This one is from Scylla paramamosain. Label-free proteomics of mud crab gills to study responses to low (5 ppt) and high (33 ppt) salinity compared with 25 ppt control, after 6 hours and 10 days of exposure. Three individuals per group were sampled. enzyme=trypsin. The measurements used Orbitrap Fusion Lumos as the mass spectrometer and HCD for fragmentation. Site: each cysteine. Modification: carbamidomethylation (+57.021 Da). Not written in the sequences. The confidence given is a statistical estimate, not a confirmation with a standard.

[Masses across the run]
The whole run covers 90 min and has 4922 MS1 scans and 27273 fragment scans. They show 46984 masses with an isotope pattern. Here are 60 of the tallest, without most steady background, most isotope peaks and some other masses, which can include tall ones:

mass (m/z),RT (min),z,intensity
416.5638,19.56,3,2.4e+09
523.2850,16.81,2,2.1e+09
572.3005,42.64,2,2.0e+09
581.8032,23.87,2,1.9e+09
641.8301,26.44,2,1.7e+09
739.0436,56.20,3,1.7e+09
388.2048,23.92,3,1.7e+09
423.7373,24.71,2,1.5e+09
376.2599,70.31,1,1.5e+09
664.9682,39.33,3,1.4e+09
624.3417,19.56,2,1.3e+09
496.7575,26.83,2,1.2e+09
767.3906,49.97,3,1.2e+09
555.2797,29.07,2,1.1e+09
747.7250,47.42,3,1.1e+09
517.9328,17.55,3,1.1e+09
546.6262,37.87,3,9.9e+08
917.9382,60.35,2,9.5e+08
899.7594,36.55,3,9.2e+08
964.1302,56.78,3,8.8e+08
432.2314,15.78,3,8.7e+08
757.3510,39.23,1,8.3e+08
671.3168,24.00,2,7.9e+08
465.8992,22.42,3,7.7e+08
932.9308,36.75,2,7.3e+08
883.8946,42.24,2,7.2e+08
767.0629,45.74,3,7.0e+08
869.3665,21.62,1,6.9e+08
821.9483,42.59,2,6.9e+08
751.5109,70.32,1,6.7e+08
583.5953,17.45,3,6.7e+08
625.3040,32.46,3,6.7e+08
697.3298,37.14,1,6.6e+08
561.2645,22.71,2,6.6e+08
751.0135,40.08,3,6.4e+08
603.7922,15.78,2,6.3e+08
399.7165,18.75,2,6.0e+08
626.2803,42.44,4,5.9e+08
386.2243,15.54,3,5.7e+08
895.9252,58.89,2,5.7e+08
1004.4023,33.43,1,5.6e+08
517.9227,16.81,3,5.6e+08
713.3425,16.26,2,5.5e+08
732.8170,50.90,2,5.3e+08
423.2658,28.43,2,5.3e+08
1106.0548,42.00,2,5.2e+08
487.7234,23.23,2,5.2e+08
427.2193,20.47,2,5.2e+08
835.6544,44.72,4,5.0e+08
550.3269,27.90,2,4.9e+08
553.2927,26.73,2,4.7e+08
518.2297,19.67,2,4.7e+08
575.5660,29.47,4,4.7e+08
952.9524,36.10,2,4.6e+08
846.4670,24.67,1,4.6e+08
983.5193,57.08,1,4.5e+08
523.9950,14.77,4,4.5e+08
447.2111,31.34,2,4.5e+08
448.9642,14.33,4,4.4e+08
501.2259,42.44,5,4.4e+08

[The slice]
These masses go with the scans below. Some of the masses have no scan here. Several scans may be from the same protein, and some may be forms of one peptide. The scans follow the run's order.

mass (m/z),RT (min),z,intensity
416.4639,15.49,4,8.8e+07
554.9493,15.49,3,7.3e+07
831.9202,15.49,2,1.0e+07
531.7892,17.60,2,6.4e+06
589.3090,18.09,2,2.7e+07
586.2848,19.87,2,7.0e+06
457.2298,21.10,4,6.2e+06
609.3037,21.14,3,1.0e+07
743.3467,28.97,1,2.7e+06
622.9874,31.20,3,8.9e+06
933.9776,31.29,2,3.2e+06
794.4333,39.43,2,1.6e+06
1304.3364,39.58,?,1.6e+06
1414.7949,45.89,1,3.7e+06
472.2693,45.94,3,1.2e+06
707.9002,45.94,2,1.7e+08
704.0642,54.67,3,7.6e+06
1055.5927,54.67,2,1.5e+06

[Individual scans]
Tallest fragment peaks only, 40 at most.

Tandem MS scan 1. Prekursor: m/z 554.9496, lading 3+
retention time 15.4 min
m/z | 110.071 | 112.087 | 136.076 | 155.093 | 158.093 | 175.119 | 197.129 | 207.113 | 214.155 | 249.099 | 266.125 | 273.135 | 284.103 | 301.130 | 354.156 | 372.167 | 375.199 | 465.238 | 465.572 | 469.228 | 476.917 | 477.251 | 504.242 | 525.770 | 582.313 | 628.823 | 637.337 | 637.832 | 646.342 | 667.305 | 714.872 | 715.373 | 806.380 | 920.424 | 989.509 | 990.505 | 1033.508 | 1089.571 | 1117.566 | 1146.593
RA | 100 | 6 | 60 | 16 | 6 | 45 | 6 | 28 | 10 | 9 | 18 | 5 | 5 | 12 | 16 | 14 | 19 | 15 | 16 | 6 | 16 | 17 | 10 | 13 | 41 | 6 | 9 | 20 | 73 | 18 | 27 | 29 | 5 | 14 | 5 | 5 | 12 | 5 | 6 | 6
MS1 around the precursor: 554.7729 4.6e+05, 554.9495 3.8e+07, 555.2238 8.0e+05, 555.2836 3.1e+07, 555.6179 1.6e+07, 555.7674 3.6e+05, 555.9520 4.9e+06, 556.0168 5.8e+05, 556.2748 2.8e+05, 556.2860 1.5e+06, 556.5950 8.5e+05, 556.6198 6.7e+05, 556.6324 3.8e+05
Likeliest peptide: AYHQLLNRYEAER
How sure: almost certain, 99%
Explained peaks: 175.119: y1; 375.199: y3; 504.242: y4; 667.305: y5; 469.228: y7++; 525.770: y8++; 582.313: y9++; 646.342: y10++; 714.872: y11++; 476.917: y11+++; 372.167: b3; 158.093: y1-NH3; 806.380: y6-NH3; 920.424: y7-NH3; 1033.508: y8-NH3; 1146.593: y9-NH3; 637.337: y10-H2O++; 637.832: y10-NH3++; 354.156: b3-H2O; 207.113: a2; 266.125: internal HQ; 273.135: internal YH-CO; 301.130: internal YH; 110.071: immonium H; 112.087: immonium R-NH3; 136.076: immonium Y; 477.251: y11+++ 13C; 715.373: y11++ 13C

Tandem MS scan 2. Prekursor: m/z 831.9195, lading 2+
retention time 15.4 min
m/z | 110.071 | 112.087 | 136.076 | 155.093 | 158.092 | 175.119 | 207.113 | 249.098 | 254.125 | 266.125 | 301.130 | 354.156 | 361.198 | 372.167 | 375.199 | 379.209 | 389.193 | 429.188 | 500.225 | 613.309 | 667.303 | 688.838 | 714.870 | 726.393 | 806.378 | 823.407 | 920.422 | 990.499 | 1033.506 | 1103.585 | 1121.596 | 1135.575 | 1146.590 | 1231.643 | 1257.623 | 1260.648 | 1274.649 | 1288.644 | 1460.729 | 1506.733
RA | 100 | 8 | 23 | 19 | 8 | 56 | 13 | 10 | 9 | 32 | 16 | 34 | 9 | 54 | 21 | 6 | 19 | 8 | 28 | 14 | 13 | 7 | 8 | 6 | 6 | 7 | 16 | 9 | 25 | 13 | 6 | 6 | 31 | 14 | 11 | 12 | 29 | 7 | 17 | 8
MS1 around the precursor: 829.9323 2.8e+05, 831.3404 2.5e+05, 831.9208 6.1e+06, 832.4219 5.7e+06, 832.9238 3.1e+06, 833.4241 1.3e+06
Same neutral mass as scan 1, in a different charge state and at about the same time. Recurring here: scan 1's b3, y1, y3, y5 and y11++.
Likeliest peptide: AYHQLLNRYEAER
How sure: almost certain, 99%
Explained peaks: 175.119: y1; 375.199: y3; 667.303: y5; 823.407: y6; 714.870: y11++; 372.167: b3; 500.225: b4; 613.309: b5; 726.393: b6; 1288.644: b10; 158.092: y1-NH3; 806.378: y6-NH3; 920.422: y7-NH3; 1033.506: y8-NH3; 1146.590: y9-NH3; 1274.649: y10-NH3; 354.156: b3-H2O; 207.113: a2; 1260.648: a10; 266.125: internal HQ; 301.130: internal YH; 379.209: internal HQL; 429.188: internal YHQ; 110.071: immonium H; 112.087: immonium R-NH3; 136.076: immonium Y

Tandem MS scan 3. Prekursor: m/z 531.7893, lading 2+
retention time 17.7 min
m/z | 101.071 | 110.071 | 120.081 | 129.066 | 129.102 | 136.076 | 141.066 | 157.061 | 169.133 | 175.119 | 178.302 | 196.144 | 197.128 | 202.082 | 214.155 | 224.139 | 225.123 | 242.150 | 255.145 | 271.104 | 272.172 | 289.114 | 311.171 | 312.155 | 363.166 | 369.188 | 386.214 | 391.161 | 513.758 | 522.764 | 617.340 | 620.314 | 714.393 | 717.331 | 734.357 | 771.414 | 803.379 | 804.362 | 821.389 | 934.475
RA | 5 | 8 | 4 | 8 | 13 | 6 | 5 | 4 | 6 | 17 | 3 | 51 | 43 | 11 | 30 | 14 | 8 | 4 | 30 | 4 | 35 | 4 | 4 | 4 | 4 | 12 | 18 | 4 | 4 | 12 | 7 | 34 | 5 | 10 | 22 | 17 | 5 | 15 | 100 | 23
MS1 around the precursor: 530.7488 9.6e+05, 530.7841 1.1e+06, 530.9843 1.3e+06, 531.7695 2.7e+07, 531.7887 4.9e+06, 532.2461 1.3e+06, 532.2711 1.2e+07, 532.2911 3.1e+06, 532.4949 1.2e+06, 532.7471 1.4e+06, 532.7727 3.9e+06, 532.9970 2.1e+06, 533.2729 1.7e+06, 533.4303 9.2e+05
Likeliest peptide: KYGPPFPTR
How sure: highly likely, 95%
Also possible: KYGPPFTPR (less likely, 5%)
Two adjacent residues could be the other way round.
Explained peaks (top candidate): 175.119: y1; 617.340: y5; 714.393: y6; 771.414: y7; 386.214: y7++; 934.475: y8; 120.081: immonium F; 136.076: immonium Y

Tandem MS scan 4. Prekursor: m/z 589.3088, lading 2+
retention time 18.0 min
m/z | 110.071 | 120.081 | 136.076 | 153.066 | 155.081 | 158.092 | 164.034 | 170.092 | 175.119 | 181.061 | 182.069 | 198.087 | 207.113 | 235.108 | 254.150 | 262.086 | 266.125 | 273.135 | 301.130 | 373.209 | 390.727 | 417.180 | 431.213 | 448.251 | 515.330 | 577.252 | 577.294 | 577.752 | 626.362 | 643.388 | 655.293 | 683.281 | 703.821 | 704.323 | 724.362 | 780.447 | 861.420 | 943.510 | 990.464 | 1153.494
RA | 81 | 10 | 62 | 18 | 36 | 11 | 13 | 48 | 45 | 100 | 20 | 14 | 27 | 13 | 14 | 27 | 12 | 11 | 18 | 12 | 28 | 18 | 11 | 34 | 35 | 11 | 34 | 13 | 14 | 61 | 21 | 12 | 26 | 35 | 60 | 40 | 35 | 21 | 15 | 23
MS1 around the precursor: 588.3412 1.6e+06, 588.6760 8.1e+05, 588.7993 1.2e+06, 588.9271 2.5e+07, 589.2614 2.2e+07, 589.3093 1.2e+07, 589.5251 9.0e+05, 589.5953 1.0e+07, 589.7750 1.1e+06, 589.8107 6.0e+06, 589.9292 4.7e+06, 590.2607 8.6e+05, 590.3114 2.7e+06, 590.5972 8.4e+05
Likeliest peptide: YAYHQLLNR
How sure: almost certain, 99%
Explained peaks: 175.119: y1; 515.330: y4; 643.388: y5; 780.447: y6; 390.727: y6++; 943.510: y7; 235.108: b2; 158.092: y1-NH3; 626.362: y5-NH3; 207.113: a2; 110.071: immonium H; 136.076: immonium Y

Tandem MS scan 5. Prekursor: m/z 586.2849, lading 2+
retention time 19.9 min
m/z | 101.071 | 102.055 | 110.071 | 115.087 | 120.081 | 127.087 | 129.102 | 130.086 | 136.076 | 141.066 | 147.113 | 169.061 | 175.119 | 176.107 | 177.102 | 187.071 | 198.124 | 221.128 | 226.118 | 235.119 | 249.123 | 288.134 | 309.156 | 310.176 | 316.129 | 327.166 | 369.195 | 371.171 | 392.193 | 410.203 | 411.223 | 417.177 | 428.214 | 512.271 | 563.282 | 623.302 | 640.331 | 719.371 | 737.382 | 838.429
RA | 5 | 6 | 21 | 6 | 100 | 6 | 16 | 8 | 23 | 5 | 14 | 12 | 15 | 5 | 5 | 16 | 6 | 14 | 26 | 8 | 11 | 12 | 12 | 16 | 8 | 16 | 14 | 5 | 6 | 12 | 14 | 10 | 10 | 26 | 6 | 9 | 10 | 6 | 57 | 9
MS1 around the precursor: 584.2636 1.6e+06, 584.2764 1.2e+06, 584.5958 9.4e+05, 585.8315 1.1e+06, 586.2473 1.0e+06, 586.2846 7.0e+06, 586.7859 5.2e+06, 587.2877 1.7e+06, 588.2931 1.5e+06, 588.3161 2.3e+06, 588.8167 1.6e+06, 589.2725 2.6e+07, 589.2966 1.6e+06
Likeliest peptide: EGFTPQTTYK
How sure: almost certain, 99%
Explained peaks: 147.113: y1; 310.176: y2; 411.223: y3; 512.271: y4; 640.331: y5; 737.382: y6; 369.195: y6++; 838.429: y7; 187.071: b2; 129.102: y1-H2O; 130.086: y1-NH3; 623.302: y5-NH3; 719.371: y6-H2O; 169.061: b2-H2O; 316.129: b3-H2O; 417.177: b4-H2O; 102.055: a1; 198.124: internal PQ-CO; 221.128: internal FT-CO; 226.118: internal PQ; 249.123: internal FT; 309.156: internal TPQ-H2O; 327.166: internal TPQ; 428.214: internal TPQT; 101.071: immonium Q; 120.081: immonium F; 136.076: immonium Y

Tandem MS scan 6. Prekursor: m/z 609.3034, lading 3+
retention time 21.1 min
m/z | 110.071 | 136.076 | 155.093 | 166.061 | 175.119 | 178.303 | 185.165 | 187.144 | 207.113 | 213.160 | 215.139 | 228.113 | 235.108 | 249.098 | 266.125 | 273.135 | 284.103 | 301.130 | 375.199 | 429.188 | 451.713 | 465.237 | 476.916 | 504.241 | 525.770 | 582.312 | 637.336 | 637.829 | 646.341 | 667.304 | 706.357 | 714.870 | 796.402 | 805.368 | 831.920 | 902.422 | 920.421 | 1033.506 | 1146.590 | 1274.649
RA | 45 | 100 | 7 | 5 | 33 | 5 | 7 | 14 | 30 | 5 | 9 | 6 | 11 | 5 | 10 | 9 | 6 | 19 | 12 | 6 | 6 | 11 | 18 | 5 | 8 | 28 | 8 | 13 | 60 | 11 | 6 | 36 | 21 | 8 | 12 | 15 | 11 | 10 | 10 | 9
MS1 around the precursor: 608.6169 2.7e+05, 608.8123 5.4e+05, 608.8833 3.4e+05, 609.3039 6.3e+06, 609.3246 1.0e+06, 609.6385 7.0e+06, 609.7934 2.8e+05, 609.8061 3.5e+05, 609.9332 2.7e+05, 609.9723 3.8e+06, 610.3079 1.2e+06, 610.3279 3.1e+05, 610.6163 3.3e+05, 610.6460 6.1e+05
Against scan 1, the neutral mass is about 163.06 Da heavier. The peaks in common include scan 1's y3, y4, y5, y8++, y9++, y10++, y11++ and y11+++.
Likeliest peptide: YAYHQLLNRYEAER
How sure: almost certain, 99%
Explained peaks: 175.119: y1; 375.199: y3; 504.241: y4; 667.304: y5; 525.770: y8++; 582.312: y9++; 646.341: y10++; 714.870: y11++; 476.916: y11+++; 796.402: y12++; 831.920: y13++; 235.108: b2; 920.421: y7-NH3; 1033.506: y8-NH3; 1146.590: y9-NH3; 1274.649: y10-NH3; 637.336: y10-H2O++; 637.829: y10-NH3++; 706.357: y11-NH3++; 207.113: a2; 266.125: internal HQ; 273.135: internal YH-CO; 301.130: internal YH; 429.188: internal YHQ; 110.071: immonium H; 136.076: immonium Y

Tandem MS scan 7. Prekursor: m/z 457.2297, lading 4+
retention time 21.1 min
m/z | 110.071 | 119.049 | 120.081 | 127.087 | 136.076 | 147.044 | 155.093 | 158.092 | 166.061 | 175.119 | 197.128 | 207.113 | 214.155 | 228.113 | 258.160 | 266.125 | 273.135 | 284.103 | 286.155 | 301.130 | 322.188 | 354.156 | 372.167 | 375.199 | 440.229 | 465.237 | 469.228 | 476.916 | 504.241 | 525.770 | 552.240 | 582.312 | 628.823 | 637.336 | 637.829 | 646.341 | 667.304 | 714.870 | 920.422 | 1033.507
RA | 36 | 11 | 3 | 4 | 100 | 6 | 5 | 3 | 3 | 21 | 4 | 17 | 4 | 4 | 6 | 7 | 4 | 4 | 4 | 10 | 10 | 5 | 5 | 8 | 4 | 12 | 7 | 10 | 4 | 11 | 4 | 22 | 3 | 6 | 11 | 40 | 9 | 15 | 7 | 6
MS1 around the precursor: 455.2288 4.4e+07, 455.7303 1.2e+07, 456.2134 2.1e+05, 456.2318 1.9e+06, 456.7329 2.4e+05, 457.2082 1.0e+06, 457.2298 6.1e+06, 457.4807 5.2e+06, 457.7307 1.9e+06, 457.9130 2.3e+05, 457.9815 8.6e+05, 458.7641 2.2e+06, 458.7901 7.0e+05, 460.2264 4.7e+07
Same neutral mass as scan 6, in a different charge state and at about the same time. Shared peaks include that scan's y3, y4, y5, y8++, y9++, y10++, y11++ and y11+++.
Likeliest peptide: YAYHQLLNRYEAER
How sure: almost certain, 99%
Explained peaks: 175.119: y1; 375.199: y3; 504.241: y4; 667.304: y5; 469.228: y7++; 525.770: y8++; 582.312: y9++; 646.341: y10++; 714.870: y11++; 476.916: y11+++; 158.092: y1-NH3; 920.422: y7-NH3; 1033.507: y8-NH3; 637.336: y10-H2O++; 637.829: y10-NH3++; 207.113: a2; 266.125: internal HQ; 273.135: internal YH-CO; 301.130: internal YH; 372.167: internal AYH; 110.071: immonium H; 136.076: immonium Y

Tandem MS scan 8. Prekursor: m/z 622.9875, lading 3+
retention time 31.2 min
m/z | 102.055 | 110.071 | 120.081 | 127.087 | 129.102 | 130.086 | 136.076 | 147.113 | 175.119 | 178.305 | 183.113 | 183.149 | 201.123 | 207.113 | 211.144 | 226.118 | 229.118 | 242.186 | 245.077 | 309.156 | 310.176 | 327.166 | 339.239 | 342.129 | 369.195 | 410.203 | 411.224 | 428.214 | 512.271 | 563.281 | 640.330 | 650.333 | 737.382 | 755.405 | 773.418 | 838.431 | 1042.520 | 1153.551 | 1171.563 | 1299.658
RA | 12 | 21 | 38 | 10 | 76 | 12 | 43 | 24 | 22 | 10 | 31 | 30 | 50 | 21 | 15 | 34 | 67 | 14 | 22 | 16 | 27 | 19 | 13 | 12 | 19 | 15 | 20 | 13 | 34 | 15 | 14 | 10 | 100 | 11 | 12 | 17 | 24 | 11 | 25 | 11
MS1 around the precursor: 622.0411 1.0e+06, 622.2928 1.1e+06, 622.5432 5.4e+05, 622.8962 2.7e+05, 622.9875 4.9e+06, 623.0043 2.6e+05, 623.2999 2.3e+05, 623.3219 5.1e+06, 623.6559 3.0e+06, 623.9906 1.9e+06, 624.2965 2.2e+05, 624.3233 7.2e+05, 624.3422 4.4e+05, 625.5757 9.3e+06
Against scan 5, this peptide measures about 695.39 Da heavier. Recurring here: scan 5's y1, y2, y3, y4, y5, y6, y6++ and y7.
Likeliest peptide: LDEPLKEGFTPQTTYK
How sure: almost certain, 99%
Explained peaks: 147.113: y1; 310.176: y2; 411.224: y3; 512.271: y4; 640.330: y5; 737.382: y6; 369.195: y6++; 838.431: y7; 1042.520: y9; 1171.563: y10; 1299.658: y11; 650.333: y11++; 755.405: y13++; 229.118: b2; 129.102: y1-H2O; 130.086: y1-NH3; 1153.551: y10-H2O; 201.123: a2; 183.149: internal PL-CO; 211.144: internal PL; 226.118: internal PQ; 242.186: internal LK; 245.077: internal DE; 309.156: internal TPQ-H2O; 327.166: internal TPQ; 339.239: internal PLK; 342.129: internal DEP; 428.214: internal TPQT; 102.055: immonium E; 120.081: immonium F; 136.076: immonium Y

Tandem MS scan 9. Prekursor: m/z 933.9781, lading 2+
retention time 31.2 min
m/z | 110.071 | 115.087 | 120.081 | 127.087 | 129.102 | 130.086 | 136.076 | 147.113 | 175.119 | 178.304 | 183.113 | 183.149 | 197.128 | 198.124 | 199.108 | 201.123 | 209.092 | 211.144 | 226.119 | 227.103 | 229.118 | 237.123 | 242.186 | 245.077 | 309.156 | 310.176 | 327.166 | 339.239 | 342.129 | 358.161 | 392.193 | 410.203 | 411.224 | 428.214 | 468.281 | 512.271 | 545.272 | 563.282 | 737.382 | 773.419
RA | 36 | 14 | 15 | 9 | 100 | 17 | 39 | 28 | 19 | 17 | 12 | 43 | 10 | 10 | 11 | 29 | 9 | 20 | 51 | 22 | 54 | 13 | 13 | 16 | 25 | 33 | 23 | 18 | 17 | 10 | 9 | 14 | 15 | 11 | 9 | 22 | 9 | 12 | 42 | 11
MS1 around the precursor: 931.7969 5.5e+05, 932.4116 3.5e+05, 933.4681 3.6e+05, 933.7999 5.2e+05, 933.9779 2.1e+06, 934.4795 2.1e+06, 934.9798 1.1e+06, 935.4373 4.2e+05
Same neutral mass as scan 8, in a different charge state and at about the same time. The peaks in common include scan 8's b2, y1, y2, y3, y4 and y6.
Likeliest peptide: LDEPLKEGFTPQTTYK
How sure: highly likely, 90%
Explained peaks: 147.113: y1; 310.176: y2; 411.224: y3; 512.271: y4; 737.382: y6; 229.118: b2; 358.161: b3; 129.102: y1-H2O; 130.086: y1-NH3; 201.123: a2; 309.156: internal TPQ-H2O; 327.166: internal TPQ; 339.239: internal PLK; 342.129: internal DEP; 428.214: internal TPQT; 468.281: internal EPLK; 120.081: immonium F; 136.076: immonium Y

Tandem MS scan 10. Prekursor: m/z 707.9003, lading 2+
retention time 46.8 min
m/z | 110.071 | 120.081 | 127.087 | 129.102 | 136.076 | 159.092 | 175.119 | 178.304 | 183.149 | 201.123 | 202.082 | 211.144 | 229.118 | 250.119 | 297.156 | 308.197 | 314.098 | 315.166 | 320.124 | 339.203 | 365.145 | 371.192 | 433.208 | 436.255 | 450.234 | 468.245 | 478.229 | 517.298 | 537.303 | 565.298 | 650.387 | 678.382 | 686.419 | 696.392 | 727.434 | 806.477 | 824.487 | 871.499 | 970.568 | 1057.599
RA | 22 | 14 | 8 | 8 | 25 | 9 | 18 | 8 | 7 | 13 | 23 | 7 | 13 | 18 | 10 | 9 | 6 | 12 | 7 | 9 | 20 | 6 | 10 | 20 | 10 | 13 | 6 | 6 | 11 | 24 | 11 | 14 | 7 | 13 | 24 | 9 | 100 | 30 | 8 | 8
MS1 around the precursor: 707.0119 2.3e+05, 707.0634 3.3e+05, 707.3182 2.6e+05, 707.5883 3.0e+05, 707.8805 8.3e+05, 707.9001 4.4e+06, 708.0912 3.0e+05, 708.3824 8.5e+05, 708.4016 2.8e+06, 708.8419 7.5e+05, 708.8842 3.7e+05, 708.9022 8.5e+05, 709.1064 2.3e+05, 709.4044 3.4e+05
Likeliest peptide: ISNYLPPLQELK
How sure: almost certain, 99%
Explained peaks: 517.298: y4; 727.434: y6; 824.487: y7; 201.123: b2; 315.166: b3; 478.229: b4; 129.102: y1-H2O; 806.477: y7-H2O; 297.156: b3-H2O; 450.234: a4; 308.197: internal LPP; 339.203: internal PLQ; 365.145: internal SNY; 371.192: internal LQE; 436.255: internal PPLQ; 468.245: internal PLQE; 565.298: internal PPLQE; 678.382: internal PPLQEL; 136.076: immonium Y

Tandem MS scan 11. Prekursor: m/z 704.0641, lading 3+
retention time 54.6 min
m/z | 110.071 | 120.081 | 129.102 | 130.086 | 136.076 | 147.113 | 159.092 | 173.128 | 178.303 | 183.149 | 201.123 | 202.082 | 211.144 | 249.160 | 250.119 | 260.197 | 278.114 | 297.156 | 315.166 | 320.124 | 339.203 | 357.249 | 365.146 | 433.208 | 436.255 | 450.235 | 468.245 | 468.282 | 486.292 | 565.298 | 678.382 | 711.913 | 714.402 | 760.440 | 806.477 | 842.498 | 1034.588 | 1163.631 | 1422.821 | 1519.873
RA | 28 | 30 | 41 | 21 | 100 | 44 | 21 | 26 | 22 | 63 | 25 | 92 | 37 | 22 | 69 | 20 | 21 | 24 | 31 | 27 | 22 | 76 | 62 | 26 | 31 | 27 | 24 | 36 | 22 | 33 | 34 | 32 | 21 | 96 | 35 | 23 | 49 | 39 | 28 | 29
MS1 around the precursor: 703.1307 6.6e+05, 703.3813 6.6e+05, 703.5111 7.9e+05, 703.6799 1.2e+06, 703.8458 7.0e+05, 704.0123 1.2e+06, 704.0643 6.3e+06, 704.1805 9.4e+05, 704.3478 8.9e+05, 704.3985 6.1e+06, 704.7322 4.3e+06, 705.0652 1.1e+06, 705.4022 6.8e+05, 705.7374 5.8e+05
Against scan 10, this peptide measures about 695.38 Da heavier. The peaks in common include scan 10's b2 and b3. Shifted by that mass: scan 10's y6 to 1422.821 (y12 here), y7 to 1519.873 (y13 here).
Likeliest peptide: ISNYLPPLQELKLDEPLK
How sure: almost certain, 99%
Explained peaks: 147.113: y1; 260.197: y2; 357.249: y3; 486.292: y4; 714.402: y6; 842.498: y7; 1422.821: y12; 711.913: y12++; 1519.873: y13; 760.440: y13++; 201.123: b2; 315.166: b3; 129.102: y1-H2O; 130.086: y1-NH3; 468.282: y4-H2O; 297.156: b3-H2O; 173.128: a2; 183.149: internal LP-CO; 202.082: internal SN; 211.144: internal LP; 250.119: internal NY-CO; 278.114: internal NY; 339.203: internal PLQ; 365.146: internal SNY; 436.255: internal PPLQ; 468.245: internal PLQE; 565.298: internal PPLQE; 678.382: internal PPLQEL; 136.076: immonium Y

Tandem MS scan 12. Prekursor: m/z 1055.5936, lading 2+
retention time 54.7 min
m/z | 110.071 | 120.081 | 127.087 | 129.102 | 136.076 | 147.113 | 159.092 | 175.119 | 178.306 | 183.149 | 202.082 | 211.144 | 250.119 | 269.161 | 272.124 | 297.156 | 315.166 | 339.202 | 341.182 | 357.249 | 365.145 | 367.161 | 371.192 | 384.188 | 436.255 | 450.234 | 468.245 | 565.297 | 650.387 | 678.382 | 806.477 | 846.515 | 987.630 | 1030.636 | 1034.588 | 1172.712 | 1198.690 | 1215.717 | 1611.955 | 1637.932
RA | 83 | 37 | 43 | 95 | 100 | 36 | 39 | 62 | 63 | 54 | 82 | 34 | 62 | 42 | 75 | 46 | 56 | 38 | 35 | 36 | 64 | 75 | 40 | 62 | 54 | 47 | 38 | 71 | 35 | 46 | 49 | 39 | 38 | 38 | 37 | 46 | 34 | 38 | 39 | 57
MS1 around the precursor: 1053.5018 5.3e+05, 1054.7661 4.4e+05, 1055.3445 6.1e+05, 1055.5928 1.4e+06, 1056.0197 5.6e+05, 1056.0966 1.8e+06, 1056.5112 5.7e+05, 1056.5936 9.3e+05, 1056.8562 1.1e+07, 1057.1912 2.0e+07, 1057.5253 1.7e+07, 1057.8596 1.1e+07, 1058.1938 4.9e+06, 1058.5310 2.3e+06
The same neutral mass as scan 11, in a different charge state and at about the same time. The peaks in common include scan 11's b3, y1 and y3.
Likeliest peptide: ISNYLPPLQELKLDEPLK
How sure: about even, 60%
Also possible: something unlisted (about even, 40%)
Explained peaks: 147.113: y1; 357.249: y3; 315.166: b3; 129.102: y1-H2O; 297.156: b3-H2O; 136.076: immonium Y

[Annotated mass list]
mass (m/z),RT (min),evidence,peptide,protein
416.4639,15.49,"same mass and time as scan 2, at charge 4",AYHQLLNRYEAER,Cryptocyanin (A0AAW0UFM7)
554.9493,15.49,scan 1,AYHQLLNRYEAER,Cryptocyanin (A0AAW0UFM7)
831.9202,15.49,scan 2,AYHQLLNRYEAER,Cryptocyanin (A0AAW0UFM7)
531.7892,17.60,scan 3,KYGPPFPTR,Cryptocyanin (A0AAW0UFM7)
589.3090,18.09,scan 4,YAYHQLLNR,Cryptocyanin (A0AAW0UFM7)
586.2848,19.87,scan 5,EGFTPQTTYK,Cryptocyanin (A0AAW0UFM7)
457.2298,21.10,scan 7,YAYHQLLNRYEAER,Cryptocyanin (A0AAW0UFM7)
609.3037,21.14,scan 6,YAYHQLLNRYEAER,Cryptocyanin (A0AAW0UFM7)
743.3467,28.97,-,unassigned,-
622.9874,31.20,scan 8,LDEPLKEGFTPQTTYK,Cryptocyanin (A0AAW0UFM7)
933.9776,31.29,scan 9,LDEPLKEGFTPQTTYK,Cryptocyanin (A0AAW0UFM7)
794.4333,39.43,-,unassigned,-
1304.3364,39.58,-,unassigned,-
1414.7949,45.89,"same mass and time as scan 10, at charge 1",ISNYLPPLQELK,Cryptocyanin (A0AAW0UFM7)
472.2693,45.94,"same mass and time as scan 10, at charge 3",ISNYLPPLQELK,Cryptocyanin (A0AAW0UFM7)
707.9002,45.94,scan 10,ISNYLPPLQELK,Cryptocyanin (A0AAW0UFM7)
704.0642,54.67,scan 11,ISNYLPPLQELKLDEPLK,Cryptocyanin (A0AAW0UFM7)
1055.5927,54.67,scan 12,ISNYLPPLQELKLDEPLK (uncertain),"Cryptocyanin (A0AAW0UFM7), if the peptide is right"

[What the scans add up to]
- Scans 1, 2, 3, 4, 5, 6, 7, 8, 9, 10 and 11: 8 peptides of Cryptocyanin (O3P69_003807, A0AAW0UFM7). These scans cover residues 263-312 of its 694 residues. Scan 12 may belong here too.